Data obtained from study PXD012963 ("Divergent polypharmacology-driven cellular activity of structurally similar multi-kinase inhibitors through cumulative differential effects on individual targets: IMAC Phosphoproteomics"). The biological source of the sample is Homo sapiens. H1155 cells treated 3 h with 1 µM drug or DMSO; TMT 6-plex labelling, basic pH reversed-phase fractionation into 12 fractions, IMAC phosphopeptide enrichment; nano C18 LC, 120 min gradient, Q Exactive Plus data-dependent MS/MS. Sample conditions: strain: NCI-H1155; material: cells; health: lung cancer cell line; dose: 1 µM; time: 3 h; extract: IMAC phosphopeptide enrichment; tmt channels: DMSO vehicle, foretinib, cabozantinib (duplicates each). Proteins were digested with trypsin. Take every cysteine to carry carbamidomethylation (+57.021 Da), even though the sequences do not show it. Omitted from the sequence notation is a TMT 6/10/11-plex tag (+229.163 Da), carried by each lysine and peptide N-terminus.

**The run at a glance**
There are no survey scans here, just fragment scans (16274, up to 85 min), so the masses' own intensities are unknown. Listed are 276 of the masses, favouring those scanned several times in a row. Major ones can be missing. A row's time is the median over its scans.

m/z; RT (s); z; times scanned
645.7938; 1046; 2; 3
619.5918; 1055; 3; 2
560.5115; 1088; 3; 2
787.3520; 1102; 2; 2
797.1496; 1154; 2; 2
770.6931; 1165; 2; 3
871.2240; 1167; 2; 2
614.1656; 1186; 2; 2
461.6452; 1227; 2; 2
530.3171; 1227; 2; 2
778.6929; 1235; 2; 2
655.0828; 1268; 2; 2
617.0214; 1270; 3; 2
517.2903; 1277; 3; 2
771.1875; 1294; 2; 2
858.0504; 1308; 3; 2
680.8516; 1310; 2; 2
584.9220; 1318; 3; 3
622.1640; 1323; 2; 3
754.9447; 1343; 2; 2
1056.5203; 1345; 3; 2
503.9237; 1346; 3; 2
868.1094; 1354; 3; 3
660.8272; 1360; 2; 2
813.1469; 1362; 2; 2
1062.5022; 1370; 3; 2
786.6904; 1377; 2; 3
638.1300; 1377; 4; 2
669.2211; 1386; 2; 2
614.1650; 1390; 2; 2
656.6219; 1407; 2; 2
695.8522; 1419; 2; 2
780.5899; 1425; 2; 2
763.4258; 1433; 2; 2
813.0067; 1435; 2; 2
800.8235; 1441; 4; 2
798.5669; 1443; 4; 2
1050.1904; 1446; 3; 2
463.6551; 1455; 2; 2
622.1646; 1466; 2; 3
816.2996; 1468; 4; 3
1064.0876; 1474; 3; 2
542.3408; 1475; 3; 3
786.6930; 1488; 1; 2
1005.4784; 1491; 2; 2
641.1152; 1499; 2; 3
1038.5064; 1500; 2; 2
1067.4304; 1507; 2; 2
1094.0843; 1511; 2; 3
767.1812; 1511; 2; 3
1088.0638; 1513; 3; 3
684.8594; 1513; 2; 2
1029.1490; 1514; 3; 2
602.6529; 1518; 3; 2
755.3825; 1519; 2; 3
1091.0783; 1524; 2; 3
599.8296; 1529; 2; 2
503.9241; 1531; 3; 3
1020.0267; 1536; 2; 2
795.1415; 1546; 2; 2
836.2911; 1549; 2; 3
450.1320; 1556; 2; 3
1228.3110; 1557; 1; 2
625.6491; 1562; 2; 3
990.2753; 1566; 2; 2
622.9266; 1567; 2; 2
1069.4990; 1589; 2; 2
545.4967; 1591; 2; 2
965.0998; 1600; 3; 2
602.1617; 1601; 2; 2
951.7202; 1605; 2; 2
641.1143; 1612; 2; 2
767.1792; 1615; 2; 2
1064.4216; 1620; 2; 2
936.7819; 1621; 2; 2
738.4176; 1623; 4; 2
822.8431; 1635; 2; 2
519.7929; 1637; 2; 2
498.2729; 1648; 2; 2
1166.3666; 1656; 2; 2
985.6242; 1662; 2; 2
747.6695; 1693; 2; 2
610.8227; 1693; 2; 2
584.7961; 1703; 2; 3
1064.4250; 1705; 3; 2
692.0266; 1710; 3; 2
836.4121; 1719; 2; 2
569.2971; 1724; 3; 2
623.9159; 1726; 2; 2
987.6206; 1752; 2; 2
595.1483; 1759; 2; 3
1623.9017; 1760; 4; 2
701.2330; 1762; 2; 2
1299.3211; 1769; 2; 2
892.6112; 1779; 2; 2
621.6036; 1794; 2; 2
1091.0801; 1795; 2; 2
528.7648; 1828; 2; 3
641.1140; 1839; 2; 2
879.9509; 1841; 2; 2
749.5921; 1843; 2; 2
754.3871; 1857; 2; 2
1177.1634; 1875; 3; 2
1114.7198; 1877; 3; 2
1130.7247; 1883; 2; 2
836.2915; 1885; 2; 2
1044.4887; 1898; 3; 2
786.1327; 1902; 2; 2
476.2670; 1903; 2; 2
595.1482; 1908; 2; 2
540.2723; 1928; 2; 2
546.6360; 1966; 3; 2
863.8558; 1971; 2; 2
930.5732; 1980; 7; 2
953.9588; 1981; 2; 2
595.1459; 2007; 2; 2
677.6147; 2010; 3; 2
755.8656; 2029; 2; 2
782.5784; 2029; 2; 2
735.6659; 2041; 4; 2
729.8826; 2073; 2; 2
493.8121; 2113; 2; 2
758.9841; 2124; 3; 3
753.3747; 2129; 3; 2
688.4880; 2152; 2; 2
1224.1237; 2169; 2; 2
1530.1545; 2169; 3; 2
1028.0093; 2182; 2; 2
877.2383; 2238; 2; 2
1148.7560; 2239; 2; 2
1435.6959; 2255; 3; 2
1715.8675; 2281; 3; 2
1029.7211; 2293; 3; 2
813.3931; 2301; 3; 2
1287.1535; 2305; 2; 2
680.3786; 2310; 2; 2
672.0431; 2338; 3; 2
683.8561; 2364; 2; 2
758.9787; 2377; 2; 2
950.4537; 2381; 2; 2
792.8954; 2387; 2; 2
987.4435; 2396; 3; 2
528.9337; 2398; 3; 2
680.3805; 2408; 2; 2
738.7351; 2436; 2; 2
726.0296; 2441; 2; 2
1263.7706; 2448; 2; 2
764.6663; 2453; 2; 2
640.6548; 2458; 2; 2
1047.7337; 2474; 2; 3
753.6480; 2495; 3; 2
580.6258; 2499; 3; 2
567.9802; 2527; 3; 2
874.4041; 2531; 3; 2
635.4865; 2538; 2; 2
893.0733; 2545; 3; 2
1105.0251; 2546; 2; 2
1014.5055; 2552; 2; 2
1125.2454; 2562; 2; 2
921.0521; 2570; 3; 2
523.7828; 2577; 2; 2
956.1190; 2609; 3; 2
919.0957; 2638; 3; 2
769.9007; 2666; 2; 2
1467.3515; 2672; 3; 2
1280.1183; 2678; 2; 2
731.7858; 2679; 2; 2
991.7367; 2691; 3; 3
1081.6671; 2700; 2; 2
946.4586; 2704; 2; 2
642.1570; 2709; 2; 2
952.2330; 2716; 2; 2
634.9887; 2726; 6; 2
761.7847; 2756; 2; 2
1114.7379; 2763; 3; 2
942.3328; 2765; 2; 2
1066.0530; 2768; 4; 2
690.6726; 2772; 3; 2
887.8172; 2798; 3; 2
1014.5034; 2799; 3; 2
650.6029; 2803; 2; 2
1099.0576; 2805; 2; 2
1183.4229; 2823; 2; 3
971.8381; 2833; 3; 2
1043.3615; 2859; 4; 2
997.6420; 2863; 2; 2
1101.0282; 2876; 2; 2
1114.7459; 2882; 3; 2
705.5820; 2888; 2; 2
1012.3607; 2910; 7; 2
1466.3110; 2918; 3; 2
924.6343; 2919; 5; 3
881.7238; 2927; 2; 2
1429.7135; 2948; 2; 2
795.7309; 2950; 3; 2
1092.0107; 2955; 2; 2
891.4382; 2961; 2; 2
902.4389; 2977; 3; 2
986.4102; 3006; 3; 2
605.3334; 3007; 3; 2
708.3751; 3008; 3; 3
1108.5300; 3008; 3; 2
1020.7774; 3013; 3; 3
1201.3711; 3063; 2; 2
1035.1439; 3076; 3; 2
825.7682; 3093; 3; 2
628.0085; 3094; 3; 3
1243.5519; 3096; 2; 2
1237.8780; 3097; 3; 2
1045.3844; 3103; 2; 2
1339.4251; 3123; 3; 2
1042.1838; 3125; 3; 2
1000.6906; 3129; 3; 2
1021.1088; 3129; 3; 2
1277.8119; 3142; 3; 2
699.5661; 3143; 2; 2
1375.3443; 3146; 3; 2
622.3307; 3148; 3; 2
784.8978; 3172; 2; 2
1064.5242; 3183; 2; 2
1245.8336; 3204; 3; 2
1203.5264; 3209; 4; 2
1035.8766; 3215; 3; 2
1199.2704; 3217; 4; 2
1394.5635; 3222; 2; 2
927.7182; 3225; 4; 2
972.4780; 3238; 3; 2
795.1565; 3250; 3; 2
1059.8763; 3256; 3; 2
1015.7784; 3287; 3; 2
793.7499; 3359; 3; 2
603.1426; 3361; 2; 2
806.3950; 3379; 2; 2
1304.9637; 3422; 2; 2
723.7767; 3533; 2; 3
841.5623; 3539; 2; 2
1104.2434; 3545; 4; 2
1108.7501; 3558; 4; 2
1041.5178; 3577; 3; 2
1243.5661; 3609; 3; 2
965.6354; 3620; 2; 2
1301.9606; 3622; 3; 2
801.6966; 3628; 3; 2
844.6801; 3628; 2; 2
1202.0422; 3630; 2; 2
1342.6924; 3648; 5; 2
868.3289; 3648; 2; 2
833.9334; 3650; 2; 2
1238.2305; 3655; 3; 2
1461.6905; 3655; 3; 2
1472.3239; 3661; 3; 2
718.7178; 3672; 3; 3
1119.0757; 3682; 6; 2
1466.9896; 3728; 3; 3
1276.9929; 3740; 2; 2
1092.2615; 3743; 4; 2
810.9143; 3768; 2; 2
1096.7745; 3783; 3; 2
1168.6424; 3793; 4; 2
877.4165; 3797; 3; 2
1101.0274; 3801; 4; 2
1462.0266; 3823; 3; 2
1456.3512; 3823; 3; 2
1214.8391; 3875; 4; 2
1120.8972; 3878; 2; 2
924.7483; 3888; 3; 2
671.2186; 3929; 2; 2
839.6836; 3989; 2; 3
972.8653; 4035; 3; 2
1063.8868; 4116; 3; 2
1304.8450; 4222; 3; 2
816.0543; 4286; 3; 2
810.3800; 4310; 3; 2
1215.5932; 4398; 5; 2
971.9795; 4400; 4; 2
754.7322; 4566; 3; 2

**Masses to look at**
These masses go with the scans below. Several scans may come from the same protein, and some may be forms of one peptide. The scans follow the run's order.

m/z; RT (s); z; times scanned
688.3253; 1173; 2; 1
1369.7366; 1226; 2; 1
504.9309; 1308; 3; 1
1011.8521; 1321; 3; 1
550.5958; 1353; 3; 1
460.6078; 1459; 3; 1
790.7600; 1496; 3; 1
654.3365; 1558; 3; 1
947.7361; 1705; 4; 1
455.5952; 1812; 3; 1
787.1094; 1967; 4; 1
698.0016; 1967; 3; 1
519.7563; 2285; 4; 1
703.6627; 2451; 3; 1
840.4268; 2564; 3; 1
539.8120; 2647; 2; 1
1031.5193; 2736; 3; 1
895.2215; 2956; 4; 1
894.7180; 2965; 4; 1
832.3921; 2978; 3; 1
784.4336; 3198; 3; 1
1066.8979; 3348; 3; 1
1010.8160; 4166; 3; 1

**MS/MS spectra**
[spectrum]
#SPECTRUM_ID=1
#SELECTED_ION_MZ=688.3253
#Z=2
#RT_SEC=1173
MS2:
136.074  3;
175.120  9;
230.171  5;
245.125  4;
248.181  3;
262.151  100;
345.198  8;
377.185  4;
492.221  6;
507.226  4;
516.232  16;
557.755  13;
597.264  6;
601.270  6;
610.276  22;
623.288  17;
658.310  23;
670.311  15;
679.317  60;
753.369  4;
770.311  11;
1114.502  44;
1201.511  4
Best candidate: DYDRGYDSR (99%)
Source protein: Eukaryotic translation initiation factor 4B (EIF4B, P23588)
Peak annotations:
m/z 175.12: y1 +R
m/z 262.15: y2 +S
m/z 597.26: y5 +GYD
m/z 753.37: y6 +R
m/z 516.23: y8(2+) +YD
m/z 345.20: b1 +D
m/z 623.29: b3 +YD
m/z 1114.50: b7
m/z 557.76: b7(2+)
m/z 601.27: b8(2+) +S
m/z 245.13: y2-NH3
m/z 507.23: y8-H2O(2+)
m/z 679.32: p-H2O(2+)
m/z 492.22: int(YDRG)
m/z 136.07: imm(Y)
m/z 230.17: whole tag

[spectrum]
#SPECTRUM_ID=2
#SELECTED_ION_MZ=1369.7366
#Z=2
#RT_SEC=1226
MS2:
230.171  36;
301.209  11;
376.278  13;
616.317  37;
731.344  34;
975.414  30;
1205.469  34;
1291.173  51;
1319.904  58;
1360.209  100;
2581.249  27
Best candidate: AAEDDEDDDVDTKKQK (90%)
Source protein: Prothymosin alpha (PTMA, P06454)
Peak annotations:
m/z 376.28: y1 +K
m/z 1319.90: y5
m/z 301.21: b1 +A
m/z 616.32: b4 +AED
m/z 731.34: b5 +D
m/z 975.41: b7 +ED
m/z 1205.47: b9 +DD
m/z 230.17: whole tag

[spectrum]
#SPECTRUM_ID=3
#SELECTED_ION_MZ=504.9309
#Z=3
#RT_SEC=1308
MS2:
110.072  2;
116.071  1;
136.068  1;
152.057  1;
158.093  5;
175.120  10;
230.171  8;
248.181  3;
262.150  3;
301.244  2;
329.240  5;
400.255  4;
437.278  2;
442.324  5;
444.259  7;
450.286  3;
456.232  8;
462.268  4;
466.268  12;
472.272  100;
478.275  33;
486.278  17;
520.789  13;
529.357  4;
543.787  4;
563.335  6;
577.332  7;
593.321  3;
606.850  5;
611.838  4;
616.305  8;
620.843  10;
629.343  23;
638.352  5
Best candidate: VLSNRGDS(ph)LSR (98%)
Source protein: Cdc42-interacting protein 4 (TRIP10, Q15642)
Peak annotations:
m/z 175.12: y1 +R
m/z 262.15: y2 +S
m/z 329.24: b1 +V
m/z 442.32: b2 +L
m/z 529.36: b3 +S
m/z 400.26: b5(2+) +NR
m/z 486.28: b7(2+) +GD
m/z 158.09: y1-NH3
m/z 444.26: y4-H3PO4
m/z 616.31: y6-H3PO4
m/z 543.79: y10-H3PO4(2+)
m/z 520.79: b8-H3PO4(2+)
m/z 577.33: b9-H3PO4(2+)
m/z 620.84: b10-H3PO4(2+)
m/z 301.24: a1
m/z 472.27: p-H3PO4(3+)
m/z 230.17: whole tag

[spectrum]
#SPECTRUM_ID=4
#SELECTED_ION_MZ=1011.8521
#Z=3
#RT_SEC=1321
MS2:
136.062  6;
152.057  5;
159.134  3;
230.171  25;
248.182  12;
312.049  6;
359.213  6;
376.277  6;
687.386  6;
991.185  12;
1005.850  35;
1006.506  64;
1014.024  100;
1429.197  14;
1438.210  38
Best candidate: EQSIFGDHRDEEEETHMKK with an M+1 precursor (60%)
Source protein: Drebrin (DBN1, Q16643), if the peptide is right
Peak annotations:
m/z 376.28: y1 +K
m/z 1014.02: y12(2+)
m/z 359.21: b1 +E
m/z 687.39: b4 +QSI
m/z 1006.51: b7 +FGD
m/z 1005.85: p-NH3(3+)
m/z 230.17: whole tag

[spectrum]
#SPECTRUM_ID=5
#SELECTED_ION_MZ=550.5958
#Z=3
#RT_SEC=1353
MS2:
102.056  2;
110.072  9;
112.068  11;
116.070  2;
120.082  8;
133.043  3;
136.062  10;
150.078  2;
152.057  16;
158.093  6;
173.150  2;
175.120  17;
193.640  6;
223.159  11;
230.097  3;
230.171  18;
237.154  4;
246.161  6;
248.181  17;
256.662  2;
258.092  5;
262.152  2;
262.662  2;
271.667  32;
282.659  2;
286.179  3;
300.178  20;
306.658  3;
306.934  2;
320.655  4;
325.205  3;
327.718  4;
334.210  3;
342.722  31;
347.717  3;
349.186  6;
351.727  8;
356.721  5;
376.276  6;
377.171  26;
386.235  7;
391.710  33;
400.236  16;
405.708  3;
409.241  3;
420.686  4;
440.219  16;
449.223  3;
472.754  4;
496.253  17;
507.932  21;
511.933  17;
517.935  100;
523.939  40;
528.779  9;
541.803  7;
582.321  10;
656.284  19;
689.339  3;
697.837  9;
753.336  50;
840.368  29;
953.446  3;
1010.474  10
Best candidate: RSS(ph)GISPCFSSR (85%); else RS(ph)SGISPCFSSR (15%)
Source protein: Transcriptional activator GLI3 (GLI3, P10071)
Peak annotations for the first candidate:
m/z 175.12: y1 +R
m/z 262.15: y2 +S
m/z 349.19: y3 +S
m/z 496.25: y4 +F
m/z 656.28: y5 +C
m/z 753.34: y6 +P
m/z 377.17: y6(2+)
m/z 840.37: y7 +S
m/z 420.69: y7(2+)
m/z 953.45: y8 +I
m/z 1010.47: y9 +G
m/z 193.64: b1(2+) +R
m/z 237.15: b2(2+) +S
m/z 320.66: b3(2+) +S(ph)
m/z 405.71: b5(2+) +GI
m/z 449.22: b6(2+) +S
m/z 158.09: y1-NH3
m/z 271.67: b3-H3PO4(2+)
m/z 300.18: b4-H3PO4(2+)
m/z 356.72: b5-H3PO4(2+)
m/z 400.24: b6-H3PO4(2+)
m/z 440.22: b6-H2O(2+)
m/z 528.78: b8-H3PO4(2+)
m/z 689.34: b11-H3PO4(2+)
m/z 517.94: p-H3PO4(3+)
m/z 230.10: int(PC-CO)
m/z 258.09: int(PC)
m/z 120.08: imm(F)
m/z 133.04: imm(C(cam))
m/z 230.17: whole tag

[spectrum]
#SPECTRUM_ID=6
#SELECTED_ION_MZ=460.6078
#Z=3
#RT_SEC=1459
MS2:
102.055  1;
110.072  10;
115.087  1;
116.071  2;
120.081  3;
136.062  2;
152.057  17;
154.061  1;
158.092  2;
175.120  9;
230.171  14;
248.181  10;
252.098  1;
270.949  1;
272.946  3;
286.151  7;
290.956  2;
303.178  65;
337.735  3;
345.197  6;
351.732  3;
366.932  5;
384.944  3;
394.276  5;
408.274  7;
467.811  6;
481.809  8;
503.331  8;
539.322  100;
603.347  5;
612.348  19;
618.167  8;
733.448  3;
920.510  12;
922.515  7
Best candidate: DKLFDQR (98%)
Source protein: Peptidyl-prolyl cis-trans isomerase FKBP4 (FKBP4, Q02790)
Peak annotations:
m/z 175.12: y1 +R
m/z 303.18: y2 +Q
m/z 345.20: b1 +D
m/z 351.73: b2(2+) +K
m/z 408.27: b3(2+) +L
m/z 481.81: b4(2+) +F
m/z 539.32: b5(2+) +D
m/z 603.35: b6(2+) +Q
m/z 158.09: y1-NH3
m/z 286.15: y2-NH3
m/z 733.45: int(KLFD)
m/z 120.08: imm(F)
m/z 230.17: whole tag

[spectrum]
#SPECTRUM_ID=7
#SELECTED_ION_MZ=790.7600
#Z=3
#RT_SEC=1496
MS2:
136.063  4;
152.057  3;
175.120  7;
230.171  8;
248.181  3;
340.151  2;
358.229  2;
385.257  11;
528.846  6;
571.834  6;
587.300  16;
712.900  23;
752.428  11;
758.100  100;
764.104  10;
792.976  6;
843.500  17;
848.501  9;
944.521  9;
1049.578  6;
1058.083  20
Best candidate: QNDTPKGPQPPTVS(ph)PIR (80%); else QNDTPKGPQPPT(ph)VSPIR (5%)
Source protein: 28S rRNA (cytosine(4447)-C(5))-methyltransferase (NOP2, P46087)
Peak annotations for the first candidate:
m/z 175.12: y1 +R
m/z 385.26: y3 +PI
m/z 358.23: b1 +Q
m/z 587.30: b3 +ND
m/z 571.83: b6(2+) +TPK
m/z 712.90: b9(2+) +GPQ
m/z 848.50: y8-H3PO4
m/z 792.98: y13-H3PO4(2+)
m/z 843.50: y14-H3PO4(2+)
m/z 752.43: b10-H2O(2+)
m/z 944.52: b14-H3PO4(2+)
m/z 758.10: p-H3PO4(3+)
m/z 230.17: whole tag

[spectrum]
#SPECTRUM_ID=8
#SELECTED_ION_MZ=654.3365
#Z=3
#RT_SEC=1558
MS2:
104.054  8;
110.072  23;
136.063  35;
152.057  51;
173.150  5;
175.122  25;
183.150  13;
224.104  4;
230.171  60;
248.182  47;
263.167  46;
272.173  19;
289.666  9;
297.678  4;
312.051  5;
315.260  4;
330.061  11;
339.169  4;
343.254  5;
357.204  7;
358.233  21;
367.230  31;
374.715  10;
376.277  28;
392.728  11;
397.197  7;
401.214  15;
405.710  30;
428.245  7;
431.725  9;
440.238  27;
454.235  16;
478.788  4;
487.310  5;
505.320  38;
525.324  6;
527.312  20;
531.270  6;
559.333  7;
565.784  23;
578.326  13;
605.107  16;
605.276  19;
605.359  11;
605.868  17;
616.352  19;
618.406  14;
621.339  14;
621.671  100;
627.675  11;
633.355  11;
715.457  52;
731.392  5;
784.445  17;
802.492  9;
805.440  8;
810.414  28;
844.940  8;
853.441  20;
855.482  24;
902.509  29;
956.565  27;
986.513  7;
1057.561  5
Best candidate: HPNYS(ph)PPGSPIEK (99%)
Source protein: Zinc finger transcription factor Trps1 (TRPS1, Q9UHF7)
Peak annotations:
m/z 376.28: y1 +K
m/z 505.32: y2 +E
m/z 618.41: y3 +I
m/z 715.46: y4 +P
m/z 358.23: y4(2+)
m/z 802.49: y5 +S
m/z 956.57: y7 +PG
m/z 478.79: y7(2+)
m/z 527.31: y8(2+) +P
m/z 367.23: b1 +H
m/z 578.33: b3 +PN
m/z 289.67: b3(2+)
m/z 487.31: y2-H2O
m/z 810.41: b5-H3PO4
m/z 405.71: b5-H3PO4(2+)
m/z 454.24: b6-H3PO4(2+)
m/z 531.27: b8-H3PO4(2+)
m/z 339.17: int(PPGS)
m/z 110.07: imm(H)
m/z 230.17: whole tag

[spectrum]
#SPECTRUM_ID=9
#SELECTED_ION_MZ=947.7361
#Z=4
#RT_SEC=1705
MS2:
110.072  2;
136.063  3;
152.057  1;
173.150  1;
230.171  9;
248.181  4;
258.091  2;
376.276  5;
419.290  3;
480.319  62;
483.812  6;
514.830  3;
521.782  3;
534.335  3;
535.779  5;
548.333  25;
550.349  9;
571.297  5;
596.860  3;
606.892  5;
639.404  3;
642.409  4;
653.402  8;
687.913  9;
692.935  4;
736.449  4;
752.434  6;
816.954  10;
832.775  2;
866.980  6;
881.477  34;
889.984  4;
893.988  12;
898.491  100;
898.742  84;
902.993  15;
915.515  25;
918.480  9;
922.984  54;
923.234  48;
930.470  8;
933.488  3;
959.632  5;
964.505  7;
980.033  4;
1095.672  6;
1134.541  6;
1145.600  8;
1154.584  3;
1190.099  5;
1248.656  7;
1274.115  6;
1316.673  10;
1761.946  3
Best candidate: HIKEEPLS(ph)EEEPCTSTAIAS(ph)PEKK with an M+1 precursor (99%)
Source protein: Nucleolar protein 58 (NOP58, Q9Y2X3)
Peak annotations:
m/z 376.28: y1 +K
m/z 959.63: y4 +PEK
m/z 964.51: y13(2+)
m/z 480.32: b2 +HI
m/z 419.29: b3(2+) +K
m/z 483.81: b4(2+) +E
m/z 548.33: b5(2+) +E
m/z 596.86: b6(2+) +P
m/z 653.40: b7(2+) +L
m/z 930.47: b11(2+)
m/z 514.83: y5-H3PO4(2+)
m/z 550.35: y6-H3PO4(2+)
m/z 606.89: y7-H3PO4(2+)
m/z 642.41: y8-H3PO4(2+)
m/z 692.94: y9-H3PO4(2+)
m/z 736.45: y10-H3PO4(2+)
m/z 915.52: y13-H3PO4(2+)
m/z 980.03: y14-H3PO4(2+)
m/z 687.91: b8-H3PO4(2+)
m/z 752.43: b9-H3PO4(2+)
m/z 816.95: b10-H3PO4(2+)
m/z 1761.95: b11-H3PO4
m/z 881.48: b11-H3PO4(2+)
m/z 1154.58: b16-H3PO4(2+)
m/z 1190.10: b17-H3PO4(2+)
m/z 922.98: p-H3PO4(4+)
m/z 258.09: int(PC)
m/z 110.07: imm(H)
m/z 230.17: whole tag
m/z 923.23: p-H3PO4(4+) isotope

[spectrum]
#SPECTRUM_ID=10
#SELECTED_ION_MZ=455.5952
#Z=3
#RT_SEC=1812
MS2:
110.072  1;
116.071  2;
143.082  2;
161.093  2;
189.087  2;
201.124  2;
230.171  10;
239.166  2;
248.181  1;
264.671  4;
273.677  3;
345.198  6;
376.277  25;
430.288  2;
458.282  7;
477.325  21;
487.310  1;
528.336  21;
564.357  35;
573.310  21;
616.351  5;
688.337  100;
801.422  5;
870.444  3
Best candidate: DLDDISTK (99%)
Source protein: Acidic fibroblast growth factor intracellular-binding protein (FIBP, O43427)
Peak annotations:
m/z 376.28: y1 +K
m/z 477.33: y2 +T
m/z 239.17: y2(2+)
m/z 564.36: y3 +S
m/z 345.20: b1 +D
m/z 458.28: b2 +L
m/z 573.31: b3 +D
m/z 688.34: b4 +D
m/z 801.42: b5 +I
m/z 273.68: y3-H2O(2+)
m/z 870.44: b6-H2O
m/z 430.29: a2
m/z 161.09: int(ST-CO)
m/z 189.09: int(ST)
m/z 201.12: int(IS)
m/z 230.17: whole tag

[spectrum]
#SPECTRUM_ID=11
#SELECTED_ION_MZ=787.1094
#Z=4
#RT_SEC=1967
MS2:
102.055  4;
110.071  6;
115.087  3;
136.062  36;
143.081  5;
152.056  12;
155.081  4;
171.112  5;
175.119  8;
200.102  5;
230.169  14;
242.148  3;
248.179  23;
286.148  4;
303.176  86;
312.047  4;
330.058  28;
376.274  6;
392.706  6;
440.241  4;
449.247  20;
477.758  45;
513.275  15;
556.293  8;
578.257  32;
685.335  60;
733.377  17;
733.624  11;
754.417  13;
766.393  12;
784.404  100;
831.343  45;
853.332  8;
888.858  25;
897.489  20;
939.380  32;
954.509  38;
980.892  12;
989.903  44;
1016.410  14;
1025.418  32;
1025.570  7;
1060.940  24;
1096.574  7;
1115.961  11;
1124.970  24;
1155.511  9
Best candidate: YYEVLGAAATTDYNNN(deam)HEGREEDQR (45%); else YYEVLGAAATTDYN(deam)NNHEGREEDQR (25%); else YYEVLGAAATTDYNN(deam)NHEGREEDQR (25%)
Source protein: Large proline-rich protein BAG6 (BAG6, P46379)
Peak annotations for the first candidate:
m/z 175.12: y1 +R
m/z 303.18: y2 +Q
m/z 1155.51: y9
m/z 578.26: y9(2+)
m/z 831.34: y13(2+)
m/z 888.86: y14(2+) +D
m/z 939.38: y15(2+) +T
m/z 989.90: y16(2+) +T
m/z 1025.42: y17(2+) +A
m/z 1060.94: y18(2+) +A
m/z 1124.97: y20(2+) +GA
m/z 556.29: b2 +YY
m/z 685.34: b3 +E
m/z 784.40: b4 +V
m/z 897.49: b5 +L
m/z 954.51: b6 +G
m/z 1096.57: b8 +AA
m/z 286.15: y2-NH3
m/z 980.89: y16-H2O(2+)
m/z 1016.41: y17-H2O(2+)
m/z 1115.96: y20-H2O(2+)
m/z 766.39: b4-H2O
m/z 115.09: int(AA-CO)
m/z 143.08: int(AA)
m/z 171.11: int(LG)
m/z 200.10: int(GAA)
m/z 242.15: int(LGA)
m/z 102.06: imm(E)
m/z 110.07: imm(H)
m/z 230.17: whole tag

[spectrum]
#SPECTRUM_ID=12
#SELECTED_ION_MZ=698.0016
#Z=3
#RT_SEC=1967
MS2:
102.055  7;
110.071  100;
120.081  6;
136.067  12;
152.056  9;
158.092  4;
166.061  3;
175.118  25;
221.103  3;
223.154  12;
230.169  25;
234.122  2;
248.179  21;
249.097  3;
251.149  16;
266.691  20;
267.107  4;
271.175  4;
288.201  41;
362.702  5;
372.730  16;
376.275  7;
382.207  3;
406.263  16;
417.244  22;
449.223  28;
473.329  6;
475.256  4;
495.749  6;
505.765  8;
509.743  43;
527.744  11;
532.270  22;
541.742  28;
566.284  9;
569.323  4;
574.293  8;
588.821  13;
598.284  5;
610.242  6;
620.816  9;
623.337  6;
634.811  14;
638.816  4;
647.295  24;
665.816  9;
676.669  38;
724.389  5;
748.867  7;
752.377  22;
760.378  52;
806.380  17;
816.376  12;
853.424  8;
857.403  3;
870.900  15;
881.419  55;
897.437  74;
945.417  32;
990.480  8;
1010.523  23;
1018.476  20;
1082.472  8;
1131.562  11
Best candidate: M(ox)FYEEHLHLDDEIR (99%)
Source protein: Acireductone dioxygenase (ADI1, Q9BV57)
Peak annotations:
m/z 175.12: y1 +R
m/z 288.20: y2 +I
m/z 417.24: y3 +E
m/z 532.27: y4 +D
m/z 647.30: y5 +D
m/z 760.38: y6 +L
m/z 897.44: y7 +H
m/z 449.22: y7(2+)
m/z 1010.52: y8 +L
m/z 505.77: y8(2+)
m/z 574.29: y9(2+) +H
m/z 638.82: y10(2+) +E
m/z 816.38: b4
m/z 945.42: b5 +E
m/z 1082.47: b6 +H
m/z 541.74: b6(2+)
m/z 598.28: b7(2+) +L
m/z 158.09: y1-NH3
m/z 271.18: y2-NH3
m/z 623.34: b3-CH4SO
m/z 752.38: b4-CH4SO
m/z 881.42: b5-CH4SO
m/z 1018.48: b6-CH4SO
m/z 1131.56: b7-CH4SO
m/z 676.67: p-CH4SO(3+)
m/z 223.15: int(HL-CO)
m/z 249.10: int(EH-H2O)
m/z 251.15: int(HL)
m/z 267.11: int(EH)
m/z 102.06: imm(E)
m/z 110.07: imm(H)
m/z 120.08: imm(F)
m/z 230.17: whole tag

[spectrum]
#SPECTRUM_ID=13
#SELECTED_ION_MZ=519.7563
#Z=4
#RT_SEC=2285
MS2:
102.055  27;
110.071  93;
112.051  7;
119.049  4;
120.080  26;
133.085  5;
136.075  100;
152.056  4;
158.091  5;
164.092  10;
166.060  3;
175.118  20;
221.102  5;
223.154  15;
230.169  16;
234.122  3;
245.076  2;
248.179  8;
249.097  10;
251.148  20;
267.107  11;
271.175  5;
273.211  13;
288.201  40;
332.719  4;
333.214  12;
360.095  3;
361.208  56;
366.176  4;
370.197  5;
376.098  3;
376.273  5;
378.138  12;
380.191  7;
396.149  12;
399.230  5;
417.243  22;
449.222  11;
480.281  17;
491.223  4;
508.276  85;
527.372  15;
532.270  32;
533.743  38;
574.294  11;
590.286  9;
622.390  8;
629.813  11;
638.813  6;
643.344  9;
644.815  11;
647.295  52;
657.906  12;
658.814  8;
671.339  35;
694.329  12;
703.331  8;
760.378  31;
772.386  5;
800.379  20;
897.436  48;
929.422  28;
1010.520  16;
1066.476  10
Against scan 12, this peptide measures about 15.99 Da lighter. Recurring here: that scan's y4, y5, y6, y7, y7(2+), y8, y9(2+) and y10(2+). Moved by the same mass, divided by the ion's charge: that scan's b4 to 800.38, b5 to 929.42, b6 to 1066.48, b6(2+) to 533.74, b7(2+) to 590.29.
Best candidate: MFYEEHLHLDDEIR (99%)
Source protein: Acireductone dioxygenase (ADI1, Q9BV57)
Peak annotations:
m/z 175.12: y1 +R
m/z 288.20: y2 +I
m/z 417.24: y3 +E
m/z 532.27: y4 +D
m/z 647.30: y5 +D
m/z 760.38: y6 +L
m/z 897.44: y7 +H
m/z 449.22: y7(2+)
m/z 1010.52: y8 +L
m/z 574.29: y9(2+) +H
m/z 638.81: y10(2+) +E
m/z 703.33: y11(2+) +E
m/z 361.21: b1 +M
m/z 508.28: b2 +F
m/z 671.34: b3 +Y
m/z 800.38: b4 +E
m/z 929.42: b5 +E
m/z 1066.48: b6 +H
m/z 533.74: b6(2+)
m/z 590.29: b7(2+) +L
m/z 658.81: b8(2+) +H
m/z 158.09: y1-NH3
m/z 271.18: y2-NH3
m/z 399.23: y3-H2O
m/z 629.81: y10-H2O(2+)
m/z 694.33: y11-H2O(2+)
m/z 333.21: a1
m/z 480.28: a2
m/z 643.34: a3
m/z 772.39: a4
m/z 223.15: int(HL-CO)
m/z 245.08: int(DE)
m/z 249.10: int(EH-H2O)
m/z 251.15: int(HL)
m/z 267.11: int(EH)
m/z 366.18: int(HLD)
m/z 378.14: int(EEH-H2O)
m/z 380.19: int(EHL)
m/z 396.15: int(EEH)
m/z 102.06: imm(E)
m/z 110.07: imm(H)
m/z 120.08: imm(F)
m/z 136.08: imm(Y)
m/z 230.17: whole tag

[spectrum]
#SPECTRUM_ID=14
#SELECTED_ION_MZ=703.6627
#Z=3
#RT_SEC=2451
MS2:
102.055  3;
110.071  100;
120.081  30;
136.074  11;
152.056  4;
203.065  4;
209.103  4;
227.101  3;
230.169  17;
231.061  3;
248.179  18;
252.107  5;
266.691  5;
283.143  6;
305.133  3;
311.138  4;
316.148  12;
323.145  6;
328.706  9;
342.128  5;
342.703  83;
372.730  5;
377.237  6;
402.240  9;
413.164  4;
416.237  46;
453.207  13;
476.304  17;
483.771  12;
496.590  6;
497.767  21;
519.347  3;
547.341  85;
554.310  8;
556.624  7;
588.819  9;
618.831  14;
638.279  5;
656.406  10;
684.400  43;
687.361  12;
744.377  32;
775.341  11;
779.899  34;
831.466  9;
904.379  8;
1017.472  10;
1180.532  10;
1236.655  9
Best candidate: FVAHFYLEHNAHLS(ph)D (99%)
Source protein: PiggyBac transposable element-derived protein 1 (PGBD1, Q96JS3)
Peak annotations:
m/z 377.24: b1 +F
m/z 476.30: b2 +V
m/z 547.34: b3 +A
m/z 684.40: b4 +H
m/z 342.70: b4(2+)
m/z 831.47: b5 +F
m/z 416.24: b5(2+)
m/z 497.77: b6(2+) +Y
m/z 554.31: b7(2+) +L
m/z 1236.66: b8 +E
m/z 618.83: b8(2+)
m/z 687.36: b9(2+) +H
m/z 744.38: b10(2+) +N
m/z 779.90: b11(2+) +A
m/z 203.07: y2-H3PO4
m/z 316.15: y3-H3PO4
m/z 453.21: y4-H3PO4
m/z 775.34: y7-H3PO4
m/z 904.38: y8-H3PO4
m/z 1017.47: y9-H3PO4
m/z 1180.53: y10-H3PO4
m/z 519.35: a3
m/z 656.41: a4
m/z 209.10: int(AH)
m/z 252.11: int(HN)
m/z 283.14: int(FY-CO)
m/z 311.14: int(FY)
m/z 323.15: int(HNA)
m/z 102.06: imm(E)
m/z 110.07: imm(H)
m/z 120.08: imm(F)
m/z 136.07: imm(Y)
m/z 230.17: whole tag

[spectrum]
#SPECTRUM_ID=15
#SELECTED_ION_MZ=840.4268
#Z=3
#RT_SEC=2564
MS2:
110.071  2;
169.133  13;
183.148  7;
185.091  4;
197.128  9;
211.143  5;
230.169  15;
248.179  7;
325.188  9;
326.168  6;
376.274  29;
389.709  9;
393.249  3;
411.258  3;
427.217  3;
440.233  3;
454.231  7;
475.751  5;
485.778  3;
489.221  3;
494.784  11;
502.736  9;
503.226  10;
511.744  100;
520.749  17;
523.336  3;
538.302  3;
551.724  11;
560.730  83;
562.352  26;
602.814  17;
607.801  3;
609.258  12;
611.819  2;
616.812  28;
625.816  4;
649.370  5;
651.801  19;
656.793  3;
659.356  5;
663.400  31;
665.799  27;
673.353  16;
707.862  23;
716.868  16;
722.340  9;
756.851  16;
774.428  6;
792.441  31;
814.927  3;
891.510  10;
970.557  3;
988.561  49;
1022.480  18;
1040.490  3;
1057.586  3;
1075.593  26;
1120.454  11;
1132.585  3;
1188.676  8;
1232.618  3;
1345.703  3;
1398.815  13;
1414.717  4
Best candidate: HRGS(ph)EEDPLLSPVETWK with an M+1 precursor (99%)
Source protein: Rho GTPase-activating protein 5 (ARHGAP5, Q13017)
Peak annotations:
m/z 376.27: y1 +K
m/z 562.35: y2 +W
m/z 663.40: y3 +T
m/z 792.44: y4 +E
m/z 891.51: y5 +V
m/z 988.56: y6 +P
m/z 494.78: y6(2+)
m/z 1075.59: y7 +S
m/z 538.30: y7(2+)
m/z 1188.68: y8 +L
m/z 1398.82: y10 +PL
m/z 1120.45: b7
m/z 560.73: b7(2+)
m/z 609.26: b8(2+) +P
m/z 665.80: b9(2+) +L
m/z 722.34: b10(2+) +L
m/z 774.43: y4-H2O
m/z 970.56: y6-H2O
m/z 485.78: y6-H2O(2+)
m/z 1057.59: y7-H2O
m/z 649.37: b4-H3PO4
m/z 325.19: b4-H3PO4(2+)
m/z 389.71: b5-H3PO4(2+)
m/z 454.23: b6-H3PO4(2+)
m/z 1022.48: b7-H3PO4
m/z 511.74: b7-H3PO4(2+)
m/z 551.72: b7-H2O(2+)
m/z 1232.62: b9-H3PO4
m/z 616.81: b9-H3PO4(2+)
m/z 656.79: b9-H2O(2+)
m/z 1345.70: b10-H3PO4
m/z 673.35: b10-H3PO4(2+)
m/z 716.87: b11-H3PO4(2+)
m/z 756.85: b11-H2O(2+)
m/z 814.93: b13-H3PO4(2+)
m/z 169.13: int(PV-CO)
m/z 183.15: int(PL-CO)
m/z 185.09: int(SP)
m/z 197.13: int(PV)
m/z 211.14: int(PL)
m/z 326.17: int(DPL)
m/z 411.26: int(PLLS)
m/z 427.22: int(PVET)
m/z 110.07: imm(H)
m/z 230.17: whole tag

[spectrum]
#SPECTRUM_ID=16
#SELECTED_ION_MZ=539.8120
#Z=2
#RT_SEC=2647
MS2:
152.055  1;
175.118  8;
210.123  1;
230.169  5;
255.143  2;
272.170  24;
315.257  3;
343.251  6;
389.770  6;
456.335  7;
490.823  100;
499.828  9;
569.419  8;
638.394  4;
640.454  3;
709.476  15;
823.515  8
Best candidate: LLLAS(ph)PR (95%)
Source protein: Kinesin-like protein KIF26B (KIF26B, Q2KJY2) (or a close relative)
Peak annotations:
m/z 175.12: y1 +R
m/z 272.17: y2 +P
m/z 343.25: b1 +L
m/z 456.34: b2 +L
m/z 569.42: b3 +L
m/z 640.45: b4 +A
m/z 255.14: y2-NH3
m/z 638.39: y6-H3PO4
m/z 709.48: b5-H3PO4
m/z 315.26: a1
m/z 490.82: p-H3PO4(2+)
m/z 230.17: whole tag

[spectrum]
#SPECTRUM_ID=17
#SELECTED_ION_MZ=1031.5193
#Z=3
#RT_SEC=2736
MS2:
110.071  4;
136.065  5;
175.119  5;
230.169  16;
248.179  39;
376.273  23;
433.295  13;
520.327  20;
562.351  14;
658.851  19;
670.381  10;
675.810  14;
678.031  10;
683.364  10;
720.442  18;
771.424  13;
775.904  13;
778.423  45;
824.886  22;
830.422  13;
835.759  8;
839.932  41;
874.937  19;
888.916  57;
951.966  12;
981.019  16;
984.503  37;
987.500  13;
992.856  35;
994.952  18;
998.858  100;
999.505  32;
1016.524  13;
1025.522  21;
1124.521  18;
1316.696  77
Best candidate: RQSST(ph)PSAPELGQQPDVNISEWK (40%); else RQSS(ph)TPSAPELGQQPDVNISEWK (25%); else RQS(ph)STPSAPELGQQPDVNISEWK (15%); else RQSSTPS(ph)APELGQQPDVNISEWK (10%)
Source protein: Phosphorylase b kinase regulatory subunit beta (PHKB, Q93100)
Peak annotations for the first candidate:
m/z 376.27: y1 +K
m/z 562.35: y2 +W
m/z 778.42: y4 +SE
m/z 1316.70: y9
m/z 658.85: y9(2+)
m/z 1124.52: b8
m/z 675.81: b10(2+) +PE
m/z 824.89: b13(2+) +LGQ
m/z 888.92: b14(2+) +Q
m/z 994.95: b16(2+) +PD
m/z 670.38: b4-H2O
m/z 771.42: b5-H3PO4
m/z 683.36: b11-H3PO4(2+)
m/z 775.90: b13-H3PO4(2+)
m/z 839.93: b14-H3PO4(2+)
m/z 998.86: p-H3PO4(3+)
m/z 230.17: whole tag

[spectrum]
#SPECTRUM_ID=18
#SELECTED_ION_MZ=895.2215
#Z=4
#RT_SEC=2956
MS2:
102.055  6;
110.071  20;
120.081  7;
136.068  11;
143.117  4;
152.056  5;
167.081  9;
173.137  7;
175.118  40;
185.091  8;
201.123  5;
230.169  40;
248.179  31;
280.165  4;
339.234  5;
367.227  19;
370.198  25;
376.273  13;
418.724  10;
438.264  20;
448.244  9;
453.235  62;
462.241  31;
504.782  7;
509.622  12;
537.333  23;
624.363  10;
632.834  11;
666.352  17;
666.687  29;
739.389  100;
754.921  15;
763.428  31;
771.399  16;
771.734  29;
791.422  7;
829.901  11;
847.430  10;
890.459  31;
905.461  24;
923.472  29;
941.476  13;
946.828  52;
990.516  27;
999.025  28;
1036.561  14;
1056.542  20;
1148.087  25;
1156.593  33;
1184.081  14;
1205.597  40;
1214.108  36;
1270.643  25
Best candidate: HAVSDPSILDSLDLNEDEREVLINNINRR with an M+2 precursor (99%)
Source protein: Eukaryotic translation initiation factor 2 subunit 1 (EIF2S1, P05198)
Peak annotations:
m/z 175.12: y1 +R
m/z 763.43: y12(2+)
m/z 999.03: y16(2+)
m/z 666.35: y16(3+)
m/z 1056.54: y17(2+) +D
m/z 1156.59: y19(2+) +SL
m/z 771.40: y19(3+)
m/z 1214.11: y20(2+) +D
m/z 1270.64: y21(2+) +L
m/z 847.43: y21(3+)
m/z 367.23: b1 +H
m/z 438.26: b2 +A
m/z 537.33: b3 +V
m/z 624.36: b4 +S
m/z 739.39: b5 +D
m/z 370.20: b5(2+)
m/z 418.72: b6(2+) +P
m/z 923.47: b7 +S
m/z 462.24: b7(2+)
m/z 1036.56: b8 +I
m/z 632.83: b10(2+) +LD
m/z 754.92: y12-NH3(2+)
m/z 990.52: y16-NH3(2+)
m/z 1148.09: y19-NH3(2+)
m/z 1205.60: y20-NH3(2+)
m/z 905.46: b7-H2O
m/z 453.24: b7-H2O(2+)
m/z 339.23: a1
m/z 890.46: p-NH3(4+)
m/z 167.08: int(PS-H2O)
m/z 185.09: int(PS)
m/z 201.12: int(SI)
m/z 102.06: imm(E)
m/z 110.07: imm(H)
m/z 230.17: whole tag
m/z 666.69: y16(3+) isotope
m/z 771.73: y19(3+) isotope

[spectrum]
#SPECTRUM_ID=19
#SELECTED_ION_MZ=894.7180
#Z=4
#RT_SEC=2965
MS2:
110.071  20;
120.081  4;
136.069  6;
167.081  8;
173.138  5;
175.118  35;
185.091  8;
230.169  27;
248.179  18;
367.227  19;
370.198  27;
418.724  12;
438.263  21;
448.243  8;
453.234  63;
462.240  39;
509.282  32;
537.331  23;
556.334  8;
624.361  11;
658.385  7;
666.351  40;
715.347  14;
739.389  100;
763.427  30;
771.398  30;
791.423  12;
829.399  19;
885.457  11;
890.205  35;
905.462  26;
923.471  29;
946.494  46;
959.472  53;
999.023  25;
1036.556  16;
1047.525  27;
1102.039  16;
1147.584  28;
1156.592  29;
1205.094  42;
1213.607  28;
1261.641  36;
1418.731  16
Best candidate: HAVSDPSILDSLDLNEDEREVLINNINRR (99%)
Source protein: Eukaryotic translation initiation factor 2 subunit 1 (EIF2S1, P05198)
Peak annotations:
m/z 175.12: y1 +R
m/z 556.33: y9(2+)
m/z 763.43: y12(2+) +ERE
m/z 509.28: y12(3+)
m/z 885.46: y14(2+) +ED
m/z 999.02: y16(2+) +LN
m/z 666.35: y16(3+)
m/z 1156.59: y19(2+) +SLD
m/z 771.40: y19(3+)
m/z 946.49: y24(3+)
m/z 367.23: b1 +H
m/z 438.26: b2 +A
m/z 537.33: b3 +V
m/z 624.36: b4 +S
m/z 739.39: b5 +D
m/z 370.20: b5(2+)
m/z 418.72: b6(2+) +P
m/z 923.47: b7 +S
m/z 462.24: b7(2+)
m/z 1036.56: b8 +I
m/z 1047.53: y17-H2O(2+)
m/z 1147.58: y19-H2O(2+)
m/z 1205.09: y20-H2O(2+)
m/z 1261.64: y21-H2O(2+)
m/z 905.46: b7-H2O
m/z 453.23: b7-H2O(2+)
m/z 890.21: p-H2O(4+)
m/z 167.08: int(PS-H2O)
m/z 185.09: int(PS)
m/z 110.07: imm(H)
m/z 230.17: whole tag

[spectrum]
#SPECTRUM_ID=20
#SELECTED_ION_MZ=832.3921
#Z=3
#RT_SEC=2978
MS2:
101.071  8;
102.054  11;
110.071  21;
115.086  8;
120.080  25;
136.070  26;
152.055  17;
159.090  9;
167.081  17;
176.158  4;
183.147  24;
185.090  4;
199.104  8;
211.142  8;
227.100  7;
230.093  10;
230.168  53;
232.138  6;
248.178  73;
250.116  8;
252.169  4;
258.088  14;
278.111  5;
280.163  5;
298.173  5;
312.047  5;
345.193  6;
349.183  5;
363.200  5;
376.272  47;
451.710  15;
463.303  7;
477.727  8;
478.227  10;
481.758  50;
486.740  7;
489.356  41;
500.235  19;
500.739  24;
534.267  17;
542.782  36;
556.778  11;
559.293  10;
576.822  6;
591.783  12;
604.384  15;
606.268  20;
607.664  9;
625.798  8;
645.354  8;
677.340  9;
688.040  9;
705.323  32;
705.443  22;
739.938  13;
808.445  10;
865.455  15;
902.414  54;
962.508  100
Best candidate: DTCVQS(ph)PISSFPCTDLK with an M+2 precursor (98%)
Source protein: Beta/gamma crystallin domain-containing protein 1 (CRYBG1, Q9Y4K1)
Peak annotations:
m/z 376.27: y1 +K
m/z 489.36: y2 +L
m/z 604.38: y3 +D
m/z 865.46: y5 +CT
m/z 962.51: y6 +P
m/z 481.76: y6(2+)
m/z 345.19: b1 +D
m/z 606.27: b3 +TC
m/z 902.41: b6-H3PO4
m/z 280.16: int(PIS-H2O)
m/z 298.17: int(PIS)
m/z 101.07: imm(Q)
m/z 120.08: imm(F)
m/z 230.17: whole tag

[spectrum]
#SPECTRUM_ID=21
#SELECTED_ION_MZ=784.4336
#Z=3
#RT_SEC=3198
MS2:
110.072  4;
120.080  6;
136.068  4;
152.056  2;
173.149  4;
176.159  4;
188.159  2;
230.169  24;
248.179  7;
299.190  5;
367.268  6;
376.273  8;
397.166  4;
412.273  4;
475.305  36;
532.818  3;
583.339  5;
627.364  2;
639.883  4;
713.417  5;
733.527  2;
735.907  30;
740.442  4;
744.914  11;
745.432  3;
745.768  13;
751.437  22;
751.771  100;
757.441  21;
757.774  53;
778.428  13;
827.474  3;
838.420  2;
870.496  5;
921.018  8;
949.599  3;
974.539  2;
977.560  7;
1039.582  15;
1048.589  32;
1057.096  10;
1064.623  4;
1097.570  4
Best candidate: S(ph)LTNLSFLTDSEKK with an M+1 precursor (99%)
Source protein: Neuron navigator 1 (NAV1, Q8NEY1)
Peak annotations:
m/z 376.27: y1 +K
m/z 733.53: y2 +K
m/z 367.27: y2(2+)
m/z 949.60: y4 +SE
m/z 475.31: y4(2+)
m/z 1064.62: y5 +D
m/z 532.82: y5(2+)
m/z 583.34: y6(2+) +T
m/z 639.88: y7(2+) +L
m/z 713.42: y8(2+) +F
m/z 870.50: y11(2+) +NLS
m/z 921.02: y12(2+) +T
m/z 977.56: y13(2+) +L
m/z 397.17: b1 +S(ph)
m/z 838.42: b5
m/z 412.27: b2-H3PO4
m/z 627.36: b4-H3PO4
m/z 740.44: b5-H3PO4
m/z 827.47: b6-H3PO4
m/z 974.54: b7-H3PO4
m/z 751.44: p-H3PO4(3+)
m/z 120.08: imm(F)
m/z 230.17: whole tag
m/z 751.77: p-H3PO4(3+) isotope

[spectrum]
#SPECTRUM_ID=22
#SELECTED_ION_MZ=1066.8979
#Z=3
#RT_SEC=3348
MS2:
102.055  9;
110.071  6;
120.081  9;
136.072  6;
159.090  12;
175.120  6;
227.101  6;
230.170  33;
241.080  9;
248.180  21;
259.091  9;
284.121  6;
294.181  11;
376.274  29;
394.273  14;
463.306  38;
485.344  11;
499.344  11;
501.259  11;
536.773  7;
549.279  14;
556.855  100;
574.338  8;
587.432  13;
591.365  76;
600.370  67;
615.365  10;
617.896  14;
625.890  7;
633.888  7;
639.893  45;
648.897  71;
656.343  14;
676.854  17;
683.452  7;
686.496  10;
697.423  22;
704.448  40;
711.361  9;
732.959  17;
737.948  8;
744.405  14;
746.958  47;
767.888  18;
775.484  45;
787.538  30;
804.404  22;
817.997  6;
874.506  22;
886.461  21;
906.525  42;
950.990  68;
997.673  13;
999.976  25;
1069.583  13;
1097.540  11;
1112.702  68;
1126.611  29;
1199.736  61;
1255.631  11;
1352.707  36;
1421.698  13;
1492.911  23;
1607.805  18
Best candidate: KVTPIDSPPVWS(ph)PEGYMALQSK with an M+1 precursor (99%)
Source protein: Protein PRRC2B (PRRC2B, Q5JSZ5)
Peak annotations:
m/z 376.27: y1 +K
m/z 463.31: y2 +S
m/z 591.37: y3 +Q
m/z 704.45: y4 +L
m/z 775.48: y5 +A
m/z 906.53: y6 +M
m/z 1069.58: y7 +Y
m/z 1126.61: y8 +G
m/z 1352.71: y10 +PE
m/z 676.85: y10(2+)
m/z 999.98: y15(2+)
m/z 587.43: b1 +K
m/z 686.50: b2 +V
m/z 787.54: b3 +T
m/z 394.27: b3(2+)
m/z 997.67: b5 +PI
m/z 499.34: b5(2+)
m/z 1112.70: b6 +D
m/z 556.86: b6(2+)
m/z 1199.74: b7 +S
m/z 600.37: b7(2+)
m/z 648.90: b8(2+) +P
m/z 697.42: b9(2+) +P
m/z 1492.91: b10 +V
m/z 746.96: b10(2+)
m/z 574.34: y3-NH3
m/z 711.36: y11-H3PO4(2+)
m/z 1607.81: y12-H3PO4
m/z 804.40: y12-H3PO4(2+)
m/z 950.99: y15-H3PO4(2+)
m/z 639.89: b8-H2O(2+)
m/z 737.95: b10-H2O(2+)
m/z 874.51: b12-H3PO4(2+)
m/z 227.10: int(PE)
m/z 284.12: int(PEG)
m/z 294.18: int(PPV)
m/z 102.06: imm(E)
m/z 159.09: imm(W)
m/z 230.17: whole tag

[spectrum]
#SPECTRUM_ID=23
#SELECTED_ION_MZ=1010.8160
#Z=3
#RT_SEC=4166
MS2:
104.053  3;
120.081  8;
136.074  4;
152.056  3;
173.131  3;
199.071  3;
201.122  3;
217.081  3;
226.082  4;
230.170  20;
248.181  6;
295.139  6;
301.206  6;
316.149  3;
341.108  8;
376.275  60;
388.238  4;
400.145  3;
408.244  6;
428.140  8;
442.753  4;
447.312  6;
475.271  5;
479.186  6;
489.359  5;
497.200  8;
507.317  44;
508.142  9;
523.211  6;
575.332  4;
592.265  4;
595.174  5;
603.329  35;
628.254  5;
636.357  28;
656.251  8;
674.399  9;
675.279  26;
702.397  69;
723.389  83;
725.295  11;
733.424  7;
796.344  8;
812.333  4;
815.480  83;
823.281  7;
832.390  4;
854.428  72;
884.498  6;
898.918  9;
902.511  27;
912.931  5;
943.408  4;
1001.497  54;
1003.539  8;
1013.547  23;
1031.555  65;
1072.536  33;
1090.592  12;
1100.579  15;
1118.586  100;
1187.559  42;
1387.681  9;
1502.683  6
Best candidate: ASSQVLSESP(ox)S(ph)QDSLDAFMSEMK with an M+2 precursor (99%)
Source protein: Kanadaptin (SLC4A1AP, Q9BWU0)
Peak annotations:
m/z 376.28: y1 +K
m/z 507.32: y2 +M
m/z 636.36: y3 +E
m/z 723.39: y4 +S
m/z 854.43: y5 +M
m/z 1001.50: y6 +F
m/z 1072.54: y7 +A
m/z 1187.56: y8 +D
m/z 1387.68: y10 +SL
m/z 301.21: b1 +A
m/z 388.24: b2 +S
m/z 475.27: b3 +S
m/z 603.33: b4 +Q
m/z 702.40: b5 +V
m/z 815.48: b6 +L
m/z 902.51: b7 +S
m/z 1031.56: b8 +E
m/z 1118.59: b9 +S
m/z 884.50: b7-H2O
m/z 1013.55: b8-H2O
m/z 1100.58: b9-H2O
m/z 575.33: a4
m/z 674.40: a5
m/z 1090.59: a9
m/z 199.07: int(SE-H2O)
m/z 201.12: int(LS)
m/z 217.08: int(SE)
m/z 316.15: int(DSL)
m/z 104.05: imm(M)
m/z 120.08: imm(F)
m/z 230.17: whole tag

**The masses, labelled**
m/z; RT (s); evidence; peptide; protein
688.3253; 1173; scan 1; DYDRGYDSR; EIF4B
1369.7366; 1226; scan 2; AAEDDEDDDVDTKKQK; PTMA
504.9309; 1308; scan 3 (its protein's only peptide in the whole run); VLSNRGDS(ph)LSR; TRIP10 (rests on one peptide)
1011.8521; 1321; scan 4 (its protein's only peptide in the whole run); EQSIFGDHRDEEEETHMKK with an M+1 precursor (uncertain); DBN1, if the peptide is right (rests on one peptide)
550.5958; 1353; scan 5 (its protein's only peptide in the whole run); RSS(ph)GISPCFSSR (site uncertain); GLI3 (rests on one peptide)
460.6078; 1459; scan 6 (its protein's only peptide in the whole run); DKLFDQR; FKBP4 (rests on one peptide)
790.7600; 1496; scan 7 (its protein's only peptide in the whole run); QNDTPKGPQPPTVS(ph)PIR (site uncertain); NOP2 (rests on one peptide)
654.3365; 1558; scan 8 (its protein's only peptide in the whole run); HPNYS(ph)PPGSPIEK; TRPS1 (rests on one peptide)
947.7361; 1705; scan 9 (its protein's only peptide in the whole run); HIKEEPLS(ph)EEEPCTSTAIAS(ph)PEKK with an M+1 precursor; NOP58 (rests on one peptide)
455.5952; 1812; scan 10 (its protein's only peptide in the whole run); DLDDISTK; FIBP (rests on one peptide)
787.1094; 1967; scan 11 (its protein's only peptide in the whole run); YYEVLGAAATTDYNNN(deam)HEGREEDQR (site uncertain); BAG6 (rests on one peptide)
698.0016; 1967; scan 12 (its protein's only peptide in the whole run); M(ox)FYEEHLHLDDEIR; ADI1 (rests on one peptide)
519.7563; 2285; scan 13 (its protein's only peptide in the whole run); MFYEEHLHLDDEIR; ADI1 (rests on one peptide)
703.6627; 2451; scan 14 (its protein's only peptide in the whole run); FVAHFYLEHNAHLS(ph)D; PGBD1 (rests on one peptide)
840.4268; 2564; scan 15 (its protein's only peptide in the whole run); HRGS(ph)EEDPLLSPVETWK with an M+1 precursor; ARHGAP5 (rests on one peptide)
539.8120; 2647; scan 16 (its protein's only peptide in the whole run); LLLAS(ph)PR; KIF26B (or a close relative) (rests on one peptide)
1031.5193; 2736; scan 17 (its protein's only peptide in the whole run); RQSST(ph)PSAPELGQQPDVNISEWK (site uncertain); PHKB (rests on one peptide)
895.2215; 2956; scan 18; HAVSDPSILDSLDLNEDEREVLINNINRR with an M+2 precursor; EIF2S1
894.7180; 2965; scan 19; HAVSDPSILDSLDLNEDEREVLINNINRR; EIF2S1
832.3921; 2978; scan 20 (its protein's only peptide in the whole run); DTCVQS(ph)PISSFPCTDLK with an M+2 precursor; CRYBG1 (rests on one peptide)
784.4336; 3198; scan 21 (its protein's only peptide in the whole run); S(ph)LTNLSFLTDSEKK with an M+1 precursor; NAV1 (rests on one peptide)
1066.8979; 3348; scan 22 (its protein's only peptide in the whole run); KVTPIDSPPVWS(ph)PEGYMALQSK with an M+1 precursor; PRRC2B (rests on one peptide)
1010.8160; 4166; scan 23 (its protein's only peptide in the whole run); ASSQVLSESP(ox)S(ph)QDSLDAFMSEMK with an M+2 precursor; SLC4A1AP (rests on one peptide)